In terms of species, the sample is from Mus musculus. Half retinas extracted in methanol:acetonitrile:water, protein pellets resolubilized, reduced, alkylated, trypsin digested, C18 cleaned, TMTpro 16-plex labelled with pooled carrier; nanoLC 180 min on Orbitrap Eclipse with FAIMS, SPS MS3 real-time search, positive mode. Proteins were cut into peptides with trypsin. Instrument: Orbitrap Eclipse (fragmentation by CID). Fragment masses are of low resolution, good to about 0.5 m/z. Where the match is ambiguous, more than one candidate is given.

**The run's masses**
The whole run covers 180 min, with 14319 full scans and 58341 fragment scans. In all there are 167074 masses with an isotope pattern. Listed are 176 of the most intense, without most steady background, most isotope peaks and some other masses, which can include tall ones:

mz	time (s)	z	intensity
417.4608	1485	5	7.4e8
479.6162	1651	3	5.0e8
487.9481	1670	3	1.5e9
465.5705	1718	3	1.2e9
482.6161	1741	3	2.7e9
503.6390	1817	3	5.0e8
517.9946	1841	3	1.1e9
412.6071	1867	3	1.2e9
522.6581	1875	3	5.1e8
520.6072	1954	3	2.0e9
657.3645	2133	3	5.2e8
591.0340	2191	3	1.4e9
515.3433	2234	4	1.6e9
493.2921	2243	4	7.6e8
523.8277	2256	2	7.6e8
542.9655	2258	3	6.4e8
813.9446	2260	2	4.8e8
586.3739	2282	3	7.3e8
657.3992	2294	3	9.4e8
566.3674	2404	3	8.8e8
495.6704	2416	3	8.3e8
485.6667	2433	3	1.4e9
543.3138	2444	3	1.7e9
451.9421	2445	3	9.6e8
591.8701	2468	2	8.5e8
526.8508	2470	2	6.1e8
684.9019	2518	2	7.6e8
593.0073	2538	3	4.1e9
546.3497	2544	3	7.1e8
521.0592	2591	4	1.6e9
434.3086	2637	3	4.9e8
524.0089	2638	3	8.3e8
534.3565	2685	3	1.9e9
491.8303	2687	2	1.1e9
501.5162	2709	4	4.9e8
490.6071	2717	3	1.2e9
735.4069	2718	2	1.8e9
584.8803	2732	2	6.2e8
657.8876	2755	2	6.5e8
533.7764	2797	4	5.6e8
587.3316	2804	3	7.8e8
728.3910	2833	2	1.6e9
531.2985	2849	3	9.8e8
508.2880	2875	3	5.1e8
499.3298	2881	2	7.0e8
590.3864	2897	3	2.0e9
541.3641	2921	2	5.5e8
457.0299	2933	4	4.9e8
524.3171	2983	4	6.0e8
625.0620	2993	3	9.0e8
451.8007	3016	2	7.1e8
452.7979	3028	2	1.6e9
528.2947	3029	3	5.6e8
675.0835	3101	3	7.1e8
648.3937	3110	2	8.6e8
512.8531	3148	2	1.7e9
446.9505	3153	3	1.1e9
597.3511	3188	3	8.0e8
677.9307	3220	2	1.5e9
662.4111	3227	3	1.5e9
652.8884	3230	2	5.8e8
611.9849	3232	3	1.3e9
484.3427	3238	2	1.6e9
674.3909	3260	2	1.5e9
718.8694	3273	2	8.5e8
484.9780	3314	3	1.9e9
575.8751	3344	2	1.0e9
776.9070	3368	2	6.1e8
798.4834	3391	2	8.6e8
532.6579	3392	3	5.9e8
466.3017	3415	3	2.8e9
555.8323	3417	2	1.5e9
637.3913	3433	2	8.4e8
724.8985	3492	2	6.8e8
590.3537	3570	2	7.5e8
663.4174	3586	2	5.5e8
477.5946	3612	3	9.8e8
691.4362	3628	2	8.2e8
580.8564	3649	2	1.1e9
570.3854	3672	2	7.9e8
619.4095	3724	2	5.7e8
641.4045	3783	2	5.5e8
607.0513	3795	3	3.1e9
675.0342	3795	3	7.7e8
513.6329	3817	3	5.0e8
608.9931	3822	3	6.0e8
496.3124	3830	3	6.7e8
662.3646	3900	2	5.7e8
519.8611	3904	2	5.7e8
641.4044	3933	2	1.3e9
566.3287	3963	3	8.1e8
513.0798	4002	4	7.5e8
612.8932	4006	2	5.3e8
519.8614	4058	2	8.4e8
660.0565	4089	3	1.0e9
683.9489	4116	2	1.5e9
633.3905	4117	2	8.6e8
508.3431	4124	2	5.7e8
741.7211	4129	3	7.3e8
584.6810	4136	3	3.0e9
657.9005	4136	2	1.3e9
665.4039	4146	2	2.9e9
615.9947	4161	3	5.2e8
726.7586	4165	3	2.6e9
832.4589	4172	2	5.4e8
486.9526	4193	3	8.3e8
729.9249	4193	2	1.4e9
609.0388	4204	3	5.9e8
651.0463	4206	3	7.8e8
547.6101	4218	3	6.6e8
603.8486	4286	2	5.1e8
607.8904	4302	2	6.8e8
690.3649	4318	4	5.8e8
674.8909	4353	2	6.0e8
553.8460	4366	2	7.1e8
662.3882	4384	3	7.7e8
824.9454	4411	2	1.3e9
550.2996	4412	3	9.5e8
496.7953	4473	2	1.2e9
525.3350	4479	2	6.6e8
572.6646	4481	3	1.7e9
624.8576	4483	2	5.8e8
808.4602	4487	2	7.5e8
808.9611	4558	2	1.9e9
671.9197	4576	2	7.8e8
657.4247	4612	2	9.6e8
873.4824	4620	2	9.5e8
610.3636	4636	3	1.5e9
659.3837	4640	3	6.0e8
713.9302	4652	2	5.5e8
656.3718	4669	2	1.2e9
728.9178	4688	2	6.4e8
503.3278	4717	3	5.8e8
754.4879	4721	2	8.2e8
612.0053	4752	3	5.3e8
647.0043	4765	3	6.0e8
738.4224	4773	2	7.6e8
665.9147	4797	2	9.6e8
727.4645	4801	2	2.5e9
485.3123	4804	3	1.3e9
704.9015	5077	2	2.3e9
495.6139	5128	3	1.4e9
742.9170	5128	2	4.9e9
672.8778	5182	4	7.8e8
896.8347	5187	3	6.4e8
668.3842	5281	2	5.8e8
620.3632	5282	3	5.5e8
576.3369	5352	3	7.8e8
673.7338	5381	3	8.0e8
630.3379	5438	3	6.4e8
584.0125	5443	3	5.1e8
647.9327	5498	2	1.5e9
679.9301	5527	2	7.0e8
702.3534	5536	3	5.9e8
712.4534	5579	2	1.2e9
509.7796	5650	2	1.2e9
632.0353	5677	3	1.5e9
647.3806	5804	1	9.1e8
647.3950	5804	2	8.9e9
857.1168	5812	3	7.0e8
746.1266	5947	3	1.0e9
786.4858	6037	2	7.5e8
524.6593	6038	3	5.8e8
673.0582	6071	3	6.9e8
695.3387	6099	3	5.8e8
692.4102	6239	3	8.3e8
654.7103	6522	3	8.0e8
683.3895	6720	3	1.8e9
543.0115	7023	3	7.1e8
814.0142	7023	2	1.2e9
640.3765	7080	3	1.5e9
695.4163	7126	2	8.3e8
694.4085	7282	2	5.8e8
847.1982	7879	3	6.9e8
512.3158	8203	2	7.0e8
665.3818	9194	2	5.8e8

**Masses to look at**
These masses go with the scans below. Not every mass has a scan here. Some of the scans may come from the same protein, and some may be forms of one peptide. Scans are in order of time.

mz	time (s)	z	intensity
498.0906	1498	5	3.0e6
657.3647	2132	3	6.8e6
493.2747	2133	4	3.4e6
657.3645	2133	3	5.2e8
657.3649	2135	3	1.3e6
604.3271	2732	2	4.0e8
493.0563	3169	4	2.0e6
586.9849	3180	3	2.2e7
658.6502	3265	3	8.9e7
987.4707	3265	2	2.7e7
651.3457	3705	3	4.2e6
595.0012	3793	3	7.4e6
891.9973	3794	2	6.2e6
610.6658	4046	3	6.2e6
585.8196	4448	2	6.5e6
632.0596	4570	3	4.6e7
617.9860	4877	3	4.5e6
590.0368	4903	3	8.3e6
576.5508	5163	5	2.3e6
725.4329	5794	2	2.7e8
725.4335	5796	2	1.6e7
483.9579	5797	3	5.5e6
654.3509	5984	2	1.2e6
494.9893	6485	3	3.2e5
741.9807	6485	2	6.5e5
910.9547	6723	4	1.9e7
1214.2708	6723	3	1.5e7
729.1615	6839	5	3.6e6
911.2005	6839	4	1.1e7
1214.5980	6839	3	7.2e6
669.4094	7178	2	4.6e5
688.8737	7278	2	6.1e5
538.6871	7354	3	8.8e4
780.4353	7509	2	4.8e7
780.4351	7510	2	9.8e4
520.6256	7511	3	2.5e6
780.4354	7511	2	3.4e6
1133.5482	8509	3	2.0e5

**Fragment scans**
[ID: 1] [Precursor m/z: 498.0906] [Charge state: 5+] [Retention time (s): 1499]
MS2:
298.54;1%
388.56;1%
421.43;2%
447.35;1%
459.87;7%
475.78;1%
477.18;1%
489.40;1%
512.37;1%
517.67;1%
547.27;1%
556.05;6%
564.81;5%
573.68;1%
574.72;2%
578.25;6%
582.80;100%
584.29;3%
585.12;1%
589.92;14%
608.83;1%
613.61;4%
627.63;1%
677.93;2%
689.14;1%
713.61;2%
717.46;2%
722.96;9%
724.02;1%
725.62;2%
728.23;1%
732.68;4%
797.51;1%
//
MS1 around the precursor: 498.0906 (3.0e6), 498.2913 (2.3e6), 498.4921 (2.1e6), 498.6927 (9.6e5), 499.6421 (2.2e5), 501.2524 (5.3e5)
Fragment assignments:
556.05,y7(2+)
732.68,b8(2+)
613.61,y8(2+)
584.29,y13(3+)
Top hit: (tmtpro)-K(tmtpro)RPAAEDSSSQNK(tmtpro)R
Estimated probability: 99%
Source protein: Cyclin-dependent kinase inhibitor 1B (Cdkn1b, P46414)

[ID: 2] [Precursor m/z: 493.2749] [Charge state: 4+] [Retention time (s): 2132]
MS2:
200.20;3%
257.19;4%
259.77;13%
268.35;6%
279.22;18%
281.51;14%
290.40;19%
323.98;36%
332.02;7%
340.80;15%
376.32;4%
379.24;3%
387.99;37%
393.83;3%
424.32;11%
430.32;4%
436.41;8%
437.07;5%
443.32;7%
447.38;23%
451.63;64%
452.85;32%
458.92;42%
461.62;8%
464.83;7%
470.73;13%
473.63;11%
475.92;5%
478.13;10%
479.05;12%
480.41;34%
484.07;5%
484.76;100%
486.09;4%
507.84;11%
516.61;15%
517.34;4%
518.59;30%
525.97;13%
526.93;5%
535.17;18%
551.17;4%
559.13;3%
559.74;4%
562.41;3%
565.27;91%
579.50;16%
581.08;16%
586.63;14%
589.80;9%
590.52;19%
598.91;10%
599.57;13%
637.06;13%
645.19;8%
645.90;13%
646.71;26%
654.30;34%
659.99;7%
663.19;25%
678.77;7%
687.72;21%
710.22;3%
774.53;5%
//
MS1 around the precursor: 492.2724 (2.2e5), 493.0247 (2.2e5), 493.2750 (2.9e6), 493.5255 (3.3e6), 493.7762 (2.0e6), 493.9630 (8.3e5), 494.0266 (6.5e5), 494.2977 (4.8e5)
Fragment assignments:
451.63,y1
518.59,b3
663.19,y9(2+)
447.38,b2
687.72,b11-18(2+)
290.40,y2(2+)
535.17,y7(2+)
579.50,y2
516.61,b7(2+)
586.63,b9-18(2+)
637.06,b10-18(2+)
470.73,y6(2+)
598.91,y8(2+)
774.53,b5
Top hit: (tmtpro)-AAAQQQESATTQK(tmtpro)
Estimated probability: 99%
Source protein: Rhodopsin (Rho, P15409)

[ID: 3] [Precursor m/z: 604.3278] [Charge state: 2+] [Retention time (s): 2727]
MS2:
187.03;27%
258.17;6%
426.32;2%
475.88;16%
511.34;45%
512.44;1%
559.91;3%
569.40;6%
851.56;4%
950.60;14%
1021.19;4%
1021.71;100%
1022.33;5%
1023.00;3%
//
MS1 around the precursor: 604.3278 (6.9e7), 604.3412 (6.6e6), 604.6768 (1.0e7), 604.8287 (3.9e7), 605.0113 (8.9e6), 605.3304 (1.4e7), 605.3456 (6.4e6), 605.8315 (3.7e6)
Fragment assignments:
1021.71,b7
187.03,y2
950.60,b6
258.17,y3
851.56,b5
Top hit: (tmtpro)-TETSQVAPA
Estimated probability: 90%
Source protein: Rhodopsin (Rho, P15409)

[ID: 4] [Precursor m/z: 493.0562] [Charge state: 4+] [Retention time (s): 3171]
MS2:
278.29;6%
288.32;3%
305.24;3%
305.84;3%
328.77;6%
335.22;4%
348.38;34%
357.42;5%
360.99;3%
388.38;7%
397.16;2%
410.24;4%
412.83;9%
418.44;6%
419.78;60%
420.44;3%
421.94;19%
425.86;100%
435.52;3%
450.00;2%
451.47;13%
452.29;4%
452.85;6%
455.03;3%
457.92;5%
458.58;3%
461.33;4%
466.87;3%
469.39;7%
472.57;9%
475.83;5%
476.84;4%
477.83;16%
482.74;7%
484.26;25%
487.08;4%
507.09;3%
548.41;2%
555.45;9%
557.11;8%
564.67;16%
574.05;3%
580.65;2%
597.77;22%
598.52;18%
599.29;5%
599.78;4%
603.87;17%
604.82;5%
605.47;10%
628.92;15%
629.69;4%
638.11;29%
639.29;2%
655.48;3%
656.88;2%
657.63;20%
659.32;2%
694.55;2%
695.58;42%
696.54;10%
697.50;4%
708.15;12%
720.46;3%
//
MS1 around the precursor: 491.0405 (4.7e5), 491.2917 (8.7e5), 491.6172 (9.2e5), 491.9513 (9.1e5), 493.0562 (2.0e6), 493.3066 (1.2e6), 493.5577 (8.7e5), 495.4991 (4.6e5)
Fragment assignments:
425.86,b6(3+)
419.78,y5(3+)
695.58,y3
348.38,y3(2+) or b4-18(2+)
638.11,b6(2+)
657.63,y6(2+)
421.94,b5(2+)
598.52,y2
564.67,y4(2+)
628.92,y5(2+) or b6-18(2+)
451.47,y1
708.15,y7(2+)
696.54,y3+i
555.45,b2
412.83,b5-18(2+)
472.57,y7(3+)
418.44,b1
452.29,y1+i
Top hit: (tmtpro)-IHTGEK(tmtpro)PFK(tmtpro)
Estimated probability: 85%
Other possibilities: (tmtpro)-LHTGEK(tmtpro)PFK(tmtpro), probability 15%
Source protein: Zinc finger protein 235 (Znf235, Q61116) (or a close relative)

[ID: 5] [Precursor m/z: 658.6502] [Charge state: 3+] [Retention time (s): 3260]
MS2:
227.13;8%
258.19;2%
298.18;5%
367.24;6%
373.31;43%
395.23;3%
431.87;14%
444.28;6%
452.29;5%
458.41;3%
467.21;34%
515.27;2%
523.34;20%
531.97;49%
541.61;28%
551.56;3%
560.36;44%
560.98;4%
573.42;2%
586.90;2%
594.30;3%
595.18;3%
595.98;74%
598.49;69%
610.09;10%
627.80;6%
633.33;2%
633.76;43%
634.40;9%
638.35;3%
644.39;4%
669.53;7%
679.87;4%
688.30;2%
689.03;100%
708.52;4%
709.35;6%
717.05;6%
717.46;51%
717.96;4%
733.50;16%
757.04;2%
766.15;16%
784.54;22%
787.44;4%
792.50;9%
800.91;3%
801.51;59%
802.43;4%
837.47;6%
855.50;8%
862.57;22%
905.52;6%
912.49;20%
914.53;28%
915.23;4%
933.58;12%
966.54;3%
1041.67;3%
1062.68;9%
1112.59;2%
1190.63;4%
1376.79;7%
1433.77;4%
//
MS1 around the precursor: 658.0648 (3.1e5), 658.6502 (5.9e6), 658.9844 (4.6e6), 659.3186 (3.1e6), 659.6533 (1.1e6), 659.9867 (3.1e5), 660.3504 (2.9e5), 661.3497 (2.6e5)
Fragment assignments:
689.03,b11(2+)
595.98,b9(2+)
598.49,y7
801.51,b14(2+)
717.46,b12(2+)
531.97,b7(2+)
560.36,b8(2+)
373.31,y4
914.53,b16(2+)
862.57,b5
784.54,y9
523.34,y6-18
912.49,y11
766.15,b13(2+)
733.50,b4
431.87,b5(2+)
933.58,b6
1062.68,b7
792.50,b14-18(2+)
634.40,b3
855.50,y10
669.53,y8
1376.79,b11
444.28,y5
837.47,y10-18
644.39,b10-18(2+)
708.52,b12-18(2+)
1190.63,b9
1433.77,b12
1041.67,y12
757.04,b13-18(2+)
586.90,b9-18(2+)
1112.59,y13
258.19,y3-18
Top hit: (tmtpro)-SNQVEAEGADAGPAPEAG
Estimated probability: 99%
Source protein: Peripherin-2 (Prph2, P15499)

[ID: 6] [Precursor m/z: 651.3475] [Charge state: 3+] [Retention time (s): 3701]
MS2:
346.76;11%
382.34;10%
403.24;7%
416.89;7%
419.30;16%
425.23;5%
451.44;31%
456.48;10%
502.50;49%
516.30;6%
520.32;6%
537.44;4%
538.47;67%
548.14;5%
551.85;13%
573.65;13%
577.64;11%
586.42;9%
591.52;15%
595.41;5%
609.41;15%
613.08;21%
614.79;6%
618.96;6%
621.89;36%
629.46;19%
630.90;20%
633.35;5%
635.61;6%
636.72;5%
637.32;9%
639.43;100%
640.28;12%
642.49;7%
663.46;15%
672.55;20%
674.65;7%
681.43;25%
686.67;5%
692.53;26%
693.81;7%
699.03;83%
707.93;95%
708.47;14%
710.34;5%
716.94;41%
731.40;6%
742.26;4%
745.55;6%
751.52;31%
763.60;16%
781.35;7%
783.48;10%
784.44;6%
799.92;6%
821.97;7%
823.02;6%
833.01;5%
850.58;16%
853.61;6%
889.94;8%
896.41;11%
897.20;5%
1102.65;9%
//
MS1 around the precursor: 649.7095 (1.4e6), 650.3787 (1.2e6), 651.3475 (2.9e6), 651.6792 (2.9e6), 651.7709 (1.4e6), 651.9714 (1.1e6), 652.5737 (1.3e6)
Fragment assignments: -
Top hit: unknown

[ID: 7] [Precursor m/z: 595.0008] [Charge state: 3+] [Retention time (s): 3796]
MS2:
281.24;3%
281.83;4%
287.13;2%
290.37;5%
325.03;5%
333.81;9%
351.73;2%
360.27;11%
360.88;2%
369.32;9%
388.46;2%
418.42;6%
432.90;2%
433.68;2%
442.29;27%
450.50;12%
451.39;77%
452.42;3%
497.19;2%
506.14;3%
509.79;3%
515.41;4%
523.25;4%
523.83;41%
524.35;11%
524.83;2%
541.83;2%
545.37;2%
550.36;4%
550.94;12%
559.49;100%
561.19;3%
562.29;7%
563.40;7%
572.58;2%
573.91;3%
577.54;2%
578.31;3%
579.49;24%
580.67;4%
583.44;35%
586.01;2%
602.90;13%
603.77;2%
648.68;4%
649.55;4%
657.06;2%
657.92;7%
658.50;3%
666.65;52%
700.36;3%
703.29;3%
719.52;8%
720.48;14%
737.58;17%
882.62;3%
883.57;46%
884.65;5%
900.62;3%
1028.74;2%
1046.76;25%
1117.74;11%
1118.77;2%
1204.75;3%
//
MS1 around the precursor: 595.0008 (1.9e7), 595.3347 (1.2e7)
Fragment assignments:
559.49,b7(2+)
451.39,y1
666.65,y3
883.57,b5
523.83,b6(2+)
1046.76,b6
579.49,y2
737.58,y4
720.48,b4
602.90,b8(2+)
1117.74,b7
369.32,y4(2+)
333.81,y3(2+)
719.52,y4-18
657.92,b9-18(2+)
418.42,b1
884.65,b5+i
290.37,y2(2+)
550.36,b7-18(2+)
580.67,y2+i
649.55,y3-17
1204.75,b8
882.62,y5-18
900.62,y5
452.42,y1+i
1028.74,b6-18
1118.77,b7+i
Top hit: (tmtpro)-ISTNYYASQK(tmtpro)
Estimated probability: 99%
Source protein: Endoplasmin (Hsp90b1, P08113)

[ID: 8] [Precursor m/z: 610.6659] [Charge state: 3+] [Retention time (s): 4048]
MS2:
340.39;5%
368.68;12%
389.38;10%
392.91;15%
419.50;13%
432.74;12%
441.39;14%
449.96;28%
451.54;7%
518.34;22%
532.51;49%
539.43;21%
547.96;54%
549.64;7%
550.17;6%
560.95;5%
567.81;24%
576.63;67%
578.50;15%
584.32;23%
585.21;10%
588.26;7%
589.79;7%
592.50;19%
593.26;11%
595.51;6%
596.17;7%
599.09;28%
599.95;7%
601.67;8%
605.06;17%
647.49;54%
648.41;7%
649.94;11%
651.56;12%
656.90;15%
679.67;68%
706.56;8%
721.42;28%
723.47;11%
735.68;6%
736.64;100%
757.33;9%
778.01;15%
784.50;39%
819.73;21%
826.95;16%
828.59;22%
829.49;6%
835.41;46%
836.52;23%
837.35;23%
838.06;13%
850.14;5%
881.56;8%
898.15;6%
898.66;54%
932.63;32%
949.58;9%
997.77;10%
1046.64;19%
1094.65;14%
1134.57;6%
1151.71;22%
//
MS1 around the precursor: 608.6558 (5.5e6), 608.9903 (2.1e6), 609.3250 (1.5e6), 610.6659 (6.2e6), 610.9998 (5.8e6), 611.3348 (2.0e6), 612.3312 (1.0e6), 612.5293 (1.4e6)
Fragment assignments:
736.64,b4
679.67,b3
576.63,y10(2+)
647.49,y5
898.66,y7
547.96,y9(2+)
532.51,b2
784.50,y6
932.63,b6
449.96,y7(2+)
721.42,b10(2+)
828.59,b12(2+)
1151.71,y10
518.34,y4
819.73,b12-18(2+)
592.50,b8(2+)
1046.64,b7
605.06,parent-18(3+)
778.01,b11(2+)
392.91,y6(2+)
656.90,b9(2+)
1094.65,y9
419.50,b1
651.56,a3
649.94,y11(2+)
997.77,y8
389.38,y3
706.56,y12(2+)
648.41,y5+i
Top hit: (tmtpro)-NLFGPVNHEELTR
Estimated probability: 99%
Source protein: Cyclin-dependent kinase inhibitor 1B (Cdkn1b, P46414)

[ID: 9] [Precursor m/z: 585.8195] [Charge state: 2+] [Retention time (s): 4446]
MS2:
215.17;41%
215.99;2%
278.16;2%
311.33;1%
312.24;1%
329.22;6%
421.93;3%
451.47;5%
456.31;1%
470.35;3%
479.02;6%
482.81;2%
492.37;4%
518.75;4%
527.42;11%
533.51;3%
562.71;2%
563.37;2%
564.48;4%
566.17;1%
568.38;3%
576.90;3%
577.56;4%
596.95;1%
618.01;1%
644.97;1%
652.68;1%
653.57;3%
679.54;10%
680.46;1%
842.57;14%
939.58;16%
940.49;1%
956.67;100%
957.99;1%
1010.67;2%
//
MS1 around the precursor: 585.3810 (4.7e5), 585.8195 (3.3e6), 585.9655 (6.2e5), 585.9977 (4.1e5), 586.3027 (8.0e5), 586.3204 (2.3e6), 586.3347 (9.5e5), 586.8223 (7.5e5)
Fragment assignments:
956.67,b6
215.17,y2
939.58,b6-17
842.57,b5
679.54,b4
329.22,y3
451.47,a2
492.37,y4
576.90,parent-18(2+)
940.49,b6-17+i
680.46,b4+i
Top hit: (tmtpro)-SSSIYNPV
Estimated probability: 99%
Source protein: Rhodopsin (Rho, P15409)

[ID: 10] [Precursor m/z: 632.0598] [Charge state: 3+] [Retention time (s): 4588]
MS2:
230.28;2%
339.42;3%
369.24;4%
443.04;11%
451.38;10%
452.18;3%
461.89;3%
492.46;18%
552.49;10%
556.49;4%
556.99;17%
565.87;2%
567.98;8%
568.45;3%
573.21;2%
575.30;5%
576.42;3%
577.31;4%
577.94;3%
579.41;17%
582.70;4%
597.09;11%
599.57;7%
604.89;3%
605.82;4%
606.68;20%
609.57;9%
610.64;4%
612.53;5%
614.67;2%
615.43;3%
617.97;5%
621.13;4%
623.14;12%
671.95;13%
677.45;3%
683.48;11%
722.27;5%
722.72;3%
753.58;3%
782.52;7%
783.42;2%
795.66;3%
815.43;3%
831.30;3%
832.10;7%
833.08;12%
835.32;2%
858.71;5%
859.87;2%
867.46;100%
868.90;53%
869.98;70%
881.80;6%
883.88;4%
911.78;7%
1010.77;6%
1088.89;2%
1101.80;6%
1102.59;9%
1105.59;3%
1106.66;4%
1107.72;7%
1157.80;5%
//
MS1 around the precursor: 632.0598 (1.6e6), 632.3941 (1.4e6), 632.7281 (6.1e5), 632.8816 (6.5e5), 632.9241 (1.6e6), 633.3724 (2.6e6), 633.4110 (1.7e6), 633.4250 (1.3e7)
Fragment assignments:
606.68,b5(2+)
492.46,b3(2+)
556.99,b4(2+)
579.41,y7(2+)
671.95,b6(2+)
443.04,b2(2+)
683.48,y3
451.38,y1
552.49,y2
782.52,y4
1010.77,y6
1157.80,y7
452.18,y1+i
783.42,y4+i
Top hit: (tmtpro)-K(tmtpro)FVEVMTK(tmtpro)
Estimated probability: 99%
Source protein: Syntaxin-3 (Stx3, Q64704)

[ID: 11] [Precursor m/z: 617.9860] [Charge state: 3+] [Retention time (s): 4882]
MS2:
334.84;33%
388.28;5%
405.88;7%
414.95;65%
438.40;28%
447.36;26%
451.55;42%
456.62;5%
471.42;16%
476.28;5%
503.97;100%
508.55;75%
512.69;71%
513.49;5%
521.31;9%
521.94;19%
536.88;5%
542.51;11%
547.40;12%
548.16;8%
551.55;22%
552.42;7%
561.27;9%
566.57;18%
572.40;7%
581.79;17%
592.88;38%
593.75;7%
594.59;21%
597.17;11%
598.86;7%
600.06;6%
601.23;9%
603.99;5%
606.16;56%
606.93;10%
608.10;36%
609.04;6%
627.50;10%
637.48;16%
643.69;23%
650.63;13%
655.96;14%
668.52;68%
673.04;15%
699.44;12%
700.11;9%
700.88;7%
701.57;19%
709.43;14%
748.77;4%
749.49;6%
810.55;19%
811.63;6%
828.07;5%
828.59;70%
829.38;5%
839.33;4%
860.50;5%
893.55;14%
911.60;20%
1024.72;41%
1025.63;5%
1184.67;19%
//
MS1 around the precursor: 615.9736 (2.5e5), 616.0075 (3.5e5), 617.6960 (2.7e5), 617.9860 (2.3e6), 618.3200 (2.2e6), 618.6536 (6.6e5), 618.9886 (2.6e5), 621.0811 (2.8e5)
Fragment assignments:
503.97,b6-18(2+)
508.55,y2
512.69,b6(2+)
828.59,y4
668.52,y3
414.95,y4(2+)
451.55,y1
1024.72,b6
592.88,b7(2+)
334.84,y3(2+)
447.36,b5-18(2+)
911.60,b5
701.57,b9(2+)
810.55,b4
521.94,y6(2+)
1184.67,b7
471.42,y5(2+)
673.04,b8(2+)
709.43,b3
893.55,b5-18
572.40,y7(2+)
811.63,b4+i
456.62,b5(2+)
Top hit: (tmtpro)-C(cam)MLTTLC(cam)C(cam)GK(tmtpro)
Estimated probability: 99%
Source protein: Rhodopsin (Rho, P15409)

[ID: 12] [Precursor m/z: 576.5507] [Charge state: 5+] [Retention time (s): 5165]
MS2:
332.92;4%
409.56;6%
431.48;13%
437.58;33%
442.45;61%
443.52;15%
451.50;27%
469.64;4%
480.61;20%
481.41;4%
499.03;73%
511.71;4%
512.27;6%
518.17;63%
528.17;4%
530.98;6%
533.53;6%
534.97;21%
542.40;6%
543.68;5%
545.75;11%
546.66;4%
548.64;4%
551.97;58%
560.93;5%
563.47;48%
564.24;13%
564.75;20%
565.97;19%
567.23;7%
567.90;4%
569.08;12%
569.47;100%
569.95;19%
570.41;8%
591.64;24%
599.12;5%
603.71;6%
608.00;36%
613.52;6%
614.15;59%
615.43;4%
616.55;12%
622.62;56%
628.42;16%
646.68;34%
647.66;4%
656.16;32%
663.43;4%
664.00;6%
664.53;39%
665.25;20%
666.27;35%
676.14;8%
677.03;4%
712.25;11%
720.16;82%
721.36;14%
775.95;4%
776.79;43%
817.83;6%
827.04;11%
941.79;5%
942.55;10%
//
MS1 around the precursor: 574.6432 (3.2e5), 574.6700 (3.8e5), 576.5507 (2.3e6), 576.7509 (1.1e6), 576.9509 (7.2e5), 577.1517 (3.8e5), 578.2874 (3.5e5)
Fragment assignments:
720.16,b7(2+)
499.03,y3(2+)
442.45,y2(2+)
614.15,y5(2+)
563.47,y4(2+)
776.79,b8(2+)
664.53,y6(2+)
656.16,b6(2+)
451.50,y1
591.64,b5(2+)
534.97,b4(2+)
827.04,b9(2+)
Top hit: (tmtpro)-TK(tmtpro)DDLEQLTTEIK(tmtpro)K(tmtpro)
Estimated probability: 99%
Source protein: Syntaxin-3 (Stx3, Q64704)

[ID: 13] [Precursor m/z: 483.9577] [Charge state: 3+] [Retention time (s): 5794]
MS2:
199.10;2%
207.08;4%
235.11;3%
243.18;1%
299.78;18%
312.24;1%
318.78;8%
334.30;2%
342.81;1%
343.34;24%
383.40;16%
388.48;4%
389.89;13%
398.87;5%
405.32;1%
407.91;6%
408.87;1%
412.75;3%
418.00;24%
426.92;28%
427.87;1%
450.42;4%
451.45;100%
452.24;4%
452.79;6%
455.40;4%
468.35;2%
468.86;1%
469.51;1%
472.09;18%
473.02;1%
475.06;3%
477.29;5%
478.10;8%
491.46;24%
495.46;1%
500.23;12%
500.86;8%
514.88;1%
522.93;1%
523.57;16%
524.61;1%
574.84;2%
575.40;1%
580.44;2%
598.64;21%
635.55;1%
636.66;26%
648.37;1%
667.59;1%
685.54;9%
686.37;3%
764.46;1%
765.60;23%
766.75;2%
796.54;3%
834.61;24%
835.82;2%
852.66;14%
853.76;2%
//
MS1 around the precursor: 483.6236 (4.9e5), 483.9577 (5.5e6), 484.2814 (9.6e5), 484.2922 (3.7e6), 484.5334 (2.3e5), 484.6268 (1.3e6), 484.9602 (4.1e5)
Fragment assignments:
451.45,y1
426.92,b5(2+)
636.66,b3
343.34,y3(2+)
491.46,b6-18(2+)
834.61,b5-18
418.00,b5-18(2+)
765.60,b4
598.64,y2
299.78,y2(2+)
523.57,b2
383.40,b4(2+)
852.66,b5
685.54,y3
478.10,parent-18(3+)
407.91,y4(2+)
398.87,y4-18(2+)
455.40,y5-18(2+)
686.37,y3+i
766.75,b4+i
853.76,b5+i
524.61,b2+i
Top hit: (tmtpro)-AFLESFK(tmtpro)
Estimated probability: 98%
Source protein: Peripherin-2 (Prph2, P15499)

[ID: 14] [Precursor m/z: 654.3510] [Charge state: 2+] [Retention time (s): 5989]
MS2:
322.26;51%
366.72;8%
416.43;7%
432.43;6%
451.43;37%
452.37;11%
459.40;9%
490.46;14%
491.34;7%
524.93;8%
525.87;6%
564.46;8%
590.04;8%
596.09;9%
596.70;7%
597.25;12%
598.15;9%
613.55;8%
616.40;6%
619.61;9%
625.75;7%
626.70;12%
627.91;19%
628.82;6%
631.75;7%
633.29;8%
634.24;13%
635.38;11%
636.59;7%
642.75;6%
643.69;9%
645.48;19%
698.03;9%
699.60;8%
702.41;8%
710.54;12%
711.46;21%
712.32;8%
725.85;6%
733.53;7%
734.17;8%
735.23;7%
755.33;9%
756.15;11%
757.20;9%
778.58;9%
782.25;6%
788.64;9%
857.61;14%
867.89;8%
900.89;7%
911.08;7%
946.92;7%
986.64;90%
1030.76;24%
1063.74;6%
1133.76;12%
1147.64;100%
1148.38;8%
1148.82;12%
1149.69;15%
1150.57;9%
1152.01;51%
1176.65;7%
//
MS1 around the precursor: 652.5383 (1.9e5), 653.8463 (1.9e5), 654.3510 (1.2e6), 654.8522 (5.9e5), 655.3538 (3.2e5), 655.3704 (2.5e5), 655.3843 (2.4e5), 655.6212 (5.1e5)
Fragment assignments:
986.64,b5
322.26,y2
451.43,y3
711.46,y5
645.48,parent-18(2+)
857.61,b4
1133.76,b6
710.54,b3
452.37,y3+i
712.32,y5+i
Top hit: (tmtpro)-YELFEFR
Estimated probability: 80%
Other possibilities: (tmtpro)-EYLEFFR, probability 15%
Source protein: Vacuolar protein sorting-associated protein 45 (Vps45, P97390), if the peptide is right

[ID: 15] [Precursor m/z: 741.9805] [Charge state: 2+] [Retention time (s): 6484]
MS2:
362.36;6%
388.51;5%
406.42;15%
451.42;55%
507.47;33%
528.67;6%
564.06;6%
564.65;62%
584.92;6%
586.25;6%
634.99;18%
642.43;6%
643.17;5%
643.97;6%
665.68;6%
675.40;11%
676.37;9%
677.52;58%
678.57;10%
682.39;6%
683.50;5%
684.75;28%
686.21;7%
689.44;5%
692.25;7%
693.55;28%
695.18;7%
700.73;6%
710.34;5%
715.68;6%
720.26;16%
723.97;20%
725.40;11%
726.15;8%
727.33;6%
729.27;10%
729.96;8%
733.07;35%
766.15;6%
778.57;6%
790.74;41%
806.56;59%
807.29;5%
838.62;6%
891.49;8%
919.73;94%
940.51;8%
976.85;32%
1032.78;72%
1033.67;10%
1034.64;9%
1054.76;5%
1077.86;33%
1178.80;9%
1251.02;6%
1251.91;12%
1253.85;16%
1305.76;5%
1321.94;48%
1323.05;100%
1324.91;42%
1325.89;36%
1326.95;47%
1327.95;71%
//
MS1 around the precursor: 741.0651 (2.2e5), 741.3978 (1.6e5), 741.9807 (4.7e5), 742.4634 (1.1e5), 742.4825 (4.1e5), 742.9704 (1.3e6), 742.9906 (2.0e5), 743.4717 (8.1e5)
Fragment assignments:
919.73,b5
1032.78,b6
564.65,y2
806.56,b4
677.52,y3
451.42,y1
790.74,y4
733.07,parent-18(2+)
1077.86,y6
507.47,b2
976.85,y5
693.55,b3
406.42,b1
675.40,b3-18
1033.67,b6+i
678.57,y3+i
665.68,a3
Top hit: (tmtpro)-TTWLLLK(tmtpro)
Estimated probability: 99%
Source protein: Actin-binding LIM protein 2 (Ablim2, Q8BL65)

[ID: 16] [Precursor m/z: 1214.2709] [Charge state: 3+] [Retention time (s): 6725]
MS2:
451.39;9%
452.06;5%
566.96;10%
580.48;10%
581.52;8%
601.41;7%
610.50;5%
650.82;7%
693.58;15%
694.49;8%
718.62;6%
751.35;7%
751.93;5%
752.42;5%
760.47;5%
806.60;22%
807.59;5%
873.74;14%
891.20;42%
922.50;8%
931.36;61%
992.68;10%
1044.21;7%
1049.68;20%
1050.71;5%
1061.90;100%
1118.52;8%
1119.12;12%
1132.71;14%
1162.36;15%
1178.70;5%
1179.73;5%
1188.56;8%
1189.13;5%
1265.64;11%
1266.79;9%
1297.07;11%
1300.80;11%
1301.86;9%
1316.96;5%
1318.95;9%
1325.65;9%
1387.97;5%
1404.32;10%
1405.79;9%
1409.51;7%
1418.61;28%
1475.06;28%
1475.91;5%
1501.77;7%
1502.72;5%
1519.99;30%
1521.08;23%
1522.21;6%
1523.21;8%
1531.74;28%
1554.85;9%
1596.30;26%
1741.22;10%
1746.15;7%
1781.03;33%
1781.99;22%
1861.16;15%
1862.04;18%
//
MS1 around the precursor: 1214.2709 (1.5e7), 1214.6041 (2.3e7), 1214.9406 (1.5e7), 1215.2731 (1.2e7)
Fragment assignments:
1061.90,y15(2+)
931.36,b14(2+)
891.20,y12(2+)
1781.03,y12
1519.99,b11
1475.06,b23(2+)
1418.61,b22(2+)
1521.08,b11+i
806.60,y4
1781.99,y12+i
1049.68,y6
1862.04,b14+i
1861.16,b14
1162.36,y17(2+)
693.58,y3
1132.71,b7
873.74,b13(2+)
1300.80,b9-18
1265.64,y8
1297.07,b20(2+)
580.48,y2
566.96,b7(2+)
992.68,y5
1301.86,b9-18+i
1266.79,y8+i
1405.79,b10
1318.95,b9
1554.85,y10
451.39,y1
1188.56,b18(2+)
1118.52,y16(2+)
694.49,y3+i
1044.21,b16(2+)
1746.15,b13
1501.77,b11-18
718.62,b3
1178.70,y7
1050.71,y6+i
760.47,b11(2+)
610.50,b8(2+)
1387.97,b10-18
1502.72,b11-18+i
1179.73,y7+i
807.59,y4+i
Top hit: (tmtpro)-YLHTALESVSNPEDPEC(cam)ESEGWLLEK(tmtpro)
Estimated probability: 99%
Source protein: Peripherin-2 (Prph2, P15499)

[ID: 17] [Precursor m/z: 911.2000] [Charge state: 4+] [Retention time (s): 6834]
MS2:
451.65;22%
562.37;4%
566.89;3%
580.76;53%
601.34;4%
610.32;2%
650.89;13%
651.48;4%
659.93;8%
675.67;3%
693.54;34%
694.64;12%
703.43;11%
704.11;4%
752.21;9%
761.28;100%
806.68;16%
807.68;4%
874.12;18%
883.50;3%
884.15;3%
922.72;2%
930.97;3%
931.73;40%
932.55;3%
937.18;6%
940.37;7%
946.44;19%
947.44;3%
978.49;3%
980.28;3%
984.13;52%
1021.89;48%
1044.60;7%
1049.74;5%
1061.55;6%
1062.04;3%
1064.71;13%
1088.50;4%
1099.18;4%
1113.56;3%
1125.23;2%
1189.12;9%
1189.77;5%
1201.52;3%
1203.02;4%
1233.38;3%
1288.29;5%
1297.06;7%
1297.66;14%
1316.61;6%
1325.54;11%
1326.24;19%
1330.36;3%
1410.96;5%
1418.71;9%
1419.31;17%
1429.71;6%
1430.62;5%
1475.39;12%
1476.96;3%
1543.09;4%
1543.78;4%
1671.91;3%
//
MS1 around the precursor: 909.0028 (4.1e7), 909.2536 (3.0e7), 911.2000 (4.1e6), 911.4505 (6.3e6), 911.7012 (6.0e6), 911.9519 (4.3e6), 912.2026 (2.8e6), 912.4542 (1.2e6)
Relative to scan 16, this peptide measures about 0.98 Da heavier. The peaks in common include that scan's b16(2+), b22(2+), b23(2+), y1, y2, y3, y4 and y6.
Fragment assignments:
761.28,b11(2+)
580.76,y2
931.73,b14(2+)
693.54,y3
451.65,y1
874.12,b13(2+)
806.68,y4
694.64,y3+i
1475.39,b23(2+)
703.43,b10(2+)
1325.54,b21(2+)
1189.12,b18(2+)
1418.71,b22(2+)
752.21,b11-18(2+)
1044.60,b16(2+)
1049.74,y6
807.68,y4+i
675.67,y3-18
980.28,b15(2+)
Top hit: (tmtpro)-YLHTALESVSN(deam)PEDPEC(cam)ESEGWLLEK(tmtpro)
Estimated probability: 95%
Source protein: Peripherin-2 (Prph2, P15499)

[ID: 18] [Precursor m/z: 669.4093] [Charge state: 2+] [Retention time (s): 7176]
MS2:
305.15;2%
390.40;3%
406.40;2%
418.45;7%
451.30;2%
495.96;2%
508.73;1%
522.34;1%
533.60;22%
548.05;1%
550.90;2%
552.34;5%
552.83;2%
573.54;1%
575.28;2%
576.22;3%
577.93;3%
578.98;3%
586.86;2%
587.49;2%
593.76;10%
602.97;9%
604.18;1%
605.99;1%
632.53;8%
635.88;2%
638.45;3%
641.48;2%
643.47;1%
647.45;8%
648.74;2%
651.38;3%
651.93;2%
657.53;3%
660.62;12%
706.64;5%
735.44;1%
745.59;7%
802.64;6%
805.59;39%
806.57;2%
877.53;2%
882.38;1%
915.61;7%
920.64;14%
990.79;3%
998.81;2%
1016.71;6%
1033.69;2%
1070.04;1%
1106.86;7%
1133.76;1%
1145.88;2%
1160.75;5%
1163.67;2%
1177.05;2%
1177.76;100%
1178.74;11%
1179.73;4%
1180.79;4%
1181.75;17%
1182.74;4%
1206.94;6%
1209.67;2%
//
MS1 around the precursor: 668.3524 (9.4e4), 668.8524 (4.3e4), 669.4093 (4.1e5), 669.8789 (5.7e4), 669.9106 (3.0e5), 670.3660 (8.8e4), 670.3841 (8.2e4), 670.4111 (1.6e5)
Fragment assignments:
805.59,y7
533.60,b2
920.64,y8
660.62,parent-18(2+)
632.53,b3
915.61,b6
745.59,b4
418.45,b1
802.64,b5
1016.71,b7
706.64,y6
390.40,a1
806.57,y7+i
1145.88,b8-18
998.81,b7-18
Top hit: (tmtpro)-LDVLGLTFR
Estimated probability: 80%
Other possibilities: (tmtpro)-LDVIGLTFR, probability 15%
Source protein: Beta-arrestin-1 (Arrb1, Q8BWG8) (or a close relative)

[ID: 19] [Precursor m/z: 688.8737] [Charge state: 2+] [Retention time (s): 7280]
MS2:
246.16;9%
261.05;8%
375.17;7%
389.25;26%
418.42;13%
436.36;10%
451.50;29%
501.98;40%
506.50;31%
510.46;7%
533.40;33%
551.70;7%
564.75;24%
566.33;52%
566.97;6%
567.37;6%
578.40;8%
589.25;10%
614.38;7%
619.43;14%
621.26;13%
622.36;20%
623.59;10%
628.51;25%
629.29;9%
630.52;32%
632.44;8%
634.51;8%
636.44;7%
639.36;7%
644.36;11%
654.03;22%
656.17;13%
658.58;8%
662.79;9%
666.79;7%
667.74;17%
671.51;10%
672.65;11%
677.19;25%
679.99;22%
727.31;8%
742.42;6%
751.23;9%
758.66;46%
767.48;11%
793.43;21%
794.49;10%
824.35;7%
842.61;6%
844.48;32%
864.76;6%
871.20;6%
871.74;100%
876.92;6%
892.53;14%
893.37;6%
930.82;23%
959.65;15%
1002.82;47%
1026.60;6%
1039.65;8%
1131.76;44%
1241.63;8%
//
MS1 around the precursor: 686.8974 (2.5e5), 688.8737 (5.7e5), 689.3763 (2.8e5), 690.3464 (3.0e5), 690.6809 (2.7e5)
Fragment assignments:
871.74,b6
1002.82,b7
758.66,b5
1131.76,b8
533.40,b2
630.52,b3
844.48,y8
506.50,y4
679.99,parent-18(2+)
959.65,y9
619.43,y5
418.42,b1
246.16,y2
375.17,y3
Top hit: (tmtpro)-LDPGAIMEQV
Estimated probability: 99%
Source protein: Mitochondrial import inner membrane translocase subunit Tim13 (Timm13, P62075)

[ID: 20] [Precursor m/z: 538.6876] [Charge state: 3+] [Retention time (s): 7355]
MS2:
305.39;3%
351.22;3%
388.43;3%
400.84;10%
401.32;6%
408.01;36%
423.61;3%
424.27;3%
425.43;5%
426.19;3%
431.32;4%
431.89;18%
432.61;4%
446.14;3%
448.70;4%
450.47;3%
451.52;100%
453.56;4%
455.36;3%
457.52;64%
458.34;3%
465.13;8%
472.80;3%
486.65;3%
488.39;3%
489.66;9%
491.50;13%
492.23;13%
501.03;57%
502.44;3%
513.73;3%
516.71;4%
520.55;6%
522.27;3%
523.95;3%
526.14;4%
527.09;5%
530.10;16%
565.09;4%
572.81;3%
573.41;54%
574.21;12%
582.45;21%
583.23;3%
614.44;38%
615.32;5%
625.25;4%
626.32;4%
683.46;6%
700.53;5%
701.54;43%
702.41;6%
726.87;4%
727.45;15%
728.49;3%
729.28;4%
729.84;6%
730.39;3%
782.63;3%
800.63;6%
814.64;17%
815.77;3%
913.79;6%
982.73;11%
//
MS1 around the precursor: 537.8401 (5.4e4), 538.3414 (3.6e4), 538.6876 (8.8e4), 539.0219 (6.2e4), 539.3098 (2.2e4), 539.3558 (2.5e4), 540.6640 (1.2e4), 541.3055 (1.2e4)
Fragment assignments:
451.52,y1
457.52,y5(2+) or b6(2+)
501.03,b7(2+)
573.41,b8-18(2+)
701.54,y3
614.44,y2
408.01,b5(2+)
582.45,b8(2+)
814.64,b5
492.23,b7-18(2+)
982.73,b7-18
400.84,y4(2+)
702.41,y3+i
800.63,y4
615.32,y2+i
815.77,b5+i
Top hit: (tmtpro)-ILGIIVSYK(tmtpro)
Estimated probability: 80%
Other possibilities: (tmtpro)-LLGILVSYK(tmtpro), probability 15%
Source protein: Beta-arrestin-1 (Arrb1, Q8BWG8) (or a close relative)

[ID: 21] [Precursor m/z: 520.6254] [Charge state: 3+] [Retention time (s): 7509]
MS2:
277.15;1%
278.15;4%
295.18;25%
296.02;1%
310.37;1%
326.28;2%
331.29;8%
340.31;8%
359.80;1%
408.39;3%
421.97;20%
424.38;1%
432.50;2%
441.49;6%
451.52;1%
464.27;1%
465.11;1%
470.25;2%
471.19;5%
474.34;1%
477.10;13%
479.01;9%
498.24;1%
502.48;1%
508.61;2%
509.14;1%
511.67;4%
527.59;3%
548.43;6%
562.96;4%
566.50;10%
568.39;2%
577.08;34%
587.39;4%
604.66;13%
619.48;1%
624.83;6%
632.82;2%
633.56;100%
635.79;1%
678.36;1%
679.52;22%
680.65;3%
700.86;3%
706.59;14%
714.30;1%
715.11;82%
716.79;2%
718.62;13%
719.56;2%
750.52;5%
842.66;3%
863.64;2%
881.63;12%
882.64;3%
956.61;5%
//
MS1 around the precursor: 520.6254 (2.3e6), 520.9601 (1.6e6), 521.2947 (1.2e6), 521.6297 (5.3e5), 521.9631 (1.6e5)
Relative to scan 9, this peptide measures about 389.23 Da heavier. The peaks in common include that scan's b4, b5 and b6. Moved by the same mass: scan 9's y2 to 604.66 (y5 here), y3 to 718.62 (y6 here), y4 to 881.63 (y7 here).
Fragment assignments:
633.56,b9(2+)
715.11,b10(2+)
577.08,b8(2+)
295.18,y2
679.52,b4
421.97,b5(2+)
604.66,y5
718.62,y6
881.63,y7
566.50,b3
479.01,b6(2+)
340.31,b4(2+)
548.43,b3-18
956.61,b6
842.66,b5
408.39,y3
527.59,b7(2+)
882.64,y7+i
680.65,b4+i
719.56,y6+i
Top hit: (tmtpro)-SSSIYNPVIYI
Estimated probability: 99%
Source protein: Rhodopsin (Rho, P15409)

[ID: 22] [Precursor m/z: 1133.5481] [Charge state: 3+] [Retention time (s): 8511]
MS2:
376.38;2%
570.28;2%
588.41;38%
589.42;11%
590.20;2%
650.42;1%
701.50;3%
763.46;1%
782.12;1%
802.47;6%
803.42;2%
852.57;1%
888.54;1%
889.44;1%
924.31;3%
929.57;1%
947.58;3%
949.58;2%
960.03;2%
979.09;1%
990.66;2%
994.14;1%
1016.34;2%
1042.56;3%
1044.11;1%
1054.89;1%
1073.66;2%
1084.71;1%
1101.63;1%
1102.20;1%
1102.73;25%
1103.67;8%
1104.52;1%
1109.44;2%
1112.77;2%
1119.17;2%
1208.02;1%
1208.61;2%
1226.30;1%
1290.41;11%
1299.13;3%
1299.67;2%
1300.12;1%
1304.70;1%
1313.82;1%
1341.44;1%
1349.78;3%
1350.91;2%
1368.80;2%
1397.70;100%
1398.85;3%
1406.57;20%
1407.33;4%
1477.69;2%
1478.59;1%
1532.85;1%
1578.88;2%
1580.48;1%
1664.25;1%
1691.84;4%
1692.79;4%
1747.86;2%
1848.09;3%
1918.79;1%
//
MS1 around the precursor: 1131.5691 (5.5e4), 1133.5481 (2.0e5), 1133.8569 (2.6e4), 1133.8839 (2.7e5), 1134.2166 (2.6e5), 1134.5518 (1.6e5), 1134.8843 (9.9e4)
Fragment assignments:
588.41,y5
1102.73,b6
1406.57,b22(2+)
1290.41,b20-18(2+)
589.42,y5+i
1103.67,b6+i
802.47,y7
701.50,y6
1299.13,b20(2+)
924.31,b13(2+)
1349.78,b21(2+)
376.38,y3
1016.34,b15(2+)
1368.80,y12
949.58,y8
803.42,y7+i
Top hit: (tmtpro)-LC(cam)YFTLPFGESQVAIC(cam)DGSFTIPDNSR
Estimated probability: 90%
Source protein: AP2-associated protein kinase 1 (Aak1, Q3UHJ0)

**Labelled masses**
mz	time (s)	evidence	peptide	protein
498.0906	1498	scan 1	(tmtpro)-K(tmtpro)RPAAEDSSSQNK(tmtpro)R	Cdkn1b
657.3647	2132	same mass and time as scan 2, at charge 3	(tmtpro)-AAAQQQESATTQK(tmtpro)	Rho
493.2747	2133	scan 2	(tmtpro)-AAAQQQESATTQK(tmtpro)	Rho
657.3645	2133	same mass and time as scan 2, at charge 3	(tmtpro)-AAAQQQESATTQK(tmtpro)	Rho
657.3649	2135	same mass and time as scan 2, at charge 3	(tmtpro)-AAAQQQESATTQK(tmtpro)	Rho
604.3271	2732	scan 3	(tmtpro)-TETSQVAPA	Rho
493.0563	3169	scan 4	(tmtpro)-IHTGEK(tmtpro)PFK(tmtpro)	Znf235 (or a close relative)
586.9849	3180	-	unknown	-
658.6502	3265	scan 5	(tmtpro)-SNQVEAEGADAGPAPEAG	Prph2
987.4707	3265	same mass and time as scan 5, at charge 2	(tmtpro)-SNQVEAEGADAGPAPEAG	Prph2
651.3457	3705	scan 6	unknown	-
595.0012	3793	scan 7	(tmtpro)-ISTNYYASQK(tmtpro)	Hsp90b1
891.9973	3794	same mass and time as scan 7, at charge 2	(tmtpro)-ISTNYYASQK(tmtpro)	Hsp90b1
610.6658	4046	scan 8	(tmtpro)-NLFGPVNHEELTR	Cdkn1b
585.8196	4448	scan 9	(tmtpro)-SSSIYNPV	Rho
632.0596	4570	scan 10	(tmtpro)-K(tmtpro)FVEVMTK(tmtpro)	Stx3
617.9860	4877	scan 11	(tmtpro)-C(cam)MLTTLC(cam)C(cam)GK(tmtpro)	Rho
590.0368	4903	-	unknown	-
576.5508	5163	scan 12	(tmtpro)-TK(tmtpro)DDLEQLTTEIK(tmtpro)K(tmtpro)	Stx3
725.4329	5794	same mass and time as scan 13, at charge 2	(tmtpro)-AFLESFK(tmtpro)	Prph2
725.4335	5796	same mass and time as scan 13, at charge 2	(tmtpro)-AFLESFK(tmtpro)	Prph2
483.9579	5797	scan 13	(tmtpro)-AFLESFK(tmtpro)	Prph2
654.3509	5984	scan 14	(tmtpro)-YELFEFR (uncertain)	Vps45, if the peptide is right
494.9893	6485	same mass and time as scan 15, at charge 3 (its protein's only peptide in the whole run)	(tmtpro)-TTWLLLK(tmtpro)	Ablim2 (rests on one peptide)
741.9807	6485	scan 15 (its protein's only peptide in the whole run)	(tmtpro)-TTWLLLK(tmtpro)	Ablim2 (rests on one peptide)
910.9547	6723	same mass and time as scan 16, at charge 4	(tmtpro)-YLHTALESVSNPEDPEC(cam)ESEGWLLEK(tmtpro)	Prph2
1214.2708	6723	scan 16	(tmtpro)-YLHTALESVSNPEDPEC(cam)ESEGWLLEK(tmtpro)	Prph2
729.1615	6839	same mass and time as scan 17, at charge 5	(tmtpro)-YLHTALESVSN(deam)PEDPEC(cam)ESEGWLLEK(tmtpro)	Prph2
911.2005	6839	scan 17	(tmtpro)-YLHTALESVSN(deam)PEDPEC(cam)ESEGWLLEK(tmtpro)	Prph2
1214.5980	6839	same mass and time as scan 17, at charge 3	(tmtpro)-YLHTALESVSN(deam)PEDPEC(cam)ESEGWLLEK(tmtpro)	Prph2
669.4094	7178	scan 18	(tmtpro)-LDVLGLTFR (I or L uncertain)	Arrb1 (or a close relative)
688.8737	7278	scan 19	(tmtpro)-LDPGAIMEQV	Timm13
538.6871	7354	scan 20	(tmtpro)-ILGIIVSYK(tmtpro) (I or L uncertain)	Arrb1 (or a close relative)
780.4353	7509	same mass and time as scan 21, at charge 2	(tmtpro)-SSSIYNPVIYI	Rho
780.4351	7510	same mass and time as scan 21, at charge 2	(tmtpro)-SSSIYNPVIYI	Rho
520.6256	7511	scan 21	(tmtpro)-SSSIYNPVIYI	Rho
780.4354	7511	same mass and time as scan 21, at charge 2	(tmtpro)-SSSIYNPVIYI	Rho
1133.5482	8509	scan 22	(tmtpro)-LC(cam)YFTLPFGESQVAIC(cam)DGSFTIPDNSR	Aak1

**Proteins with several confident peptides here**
- Scans 1 and 8: 2 peptides of Cyclin-dependent kinase inhibitor 1B (Cdkn1b, P46414). These scans cover residues 31-43 and 153-166 of its 197 residues.
- Scans 2, 3, 9, 11 and 21: 5 peptides of Rhodopsin (Rho, P15409). These scans cover residues 233-245, 297-307, 316-325 and 340-348 of its 348 residues.
- Scans 5, 13, 16 and 17: 3 peptides of Peripherin-2 (Prph2, P15499). These scans cover residues 285-310, 318-324 and 329-346 of its 346 residues.
- Scans 10 and 12: 2 peptides of Syntaxin-3 (Stx3, Q64704). These scans cover residues 73-86 and 126-133 of its 289 residues.
- Scans 18 and 20: 2 peptides of Beta-arrestin-1 (Arrb1, Q8BWG8). These scans cover residues 68-76 and 314-322 of its 418 residues. Each could also come from a close relative.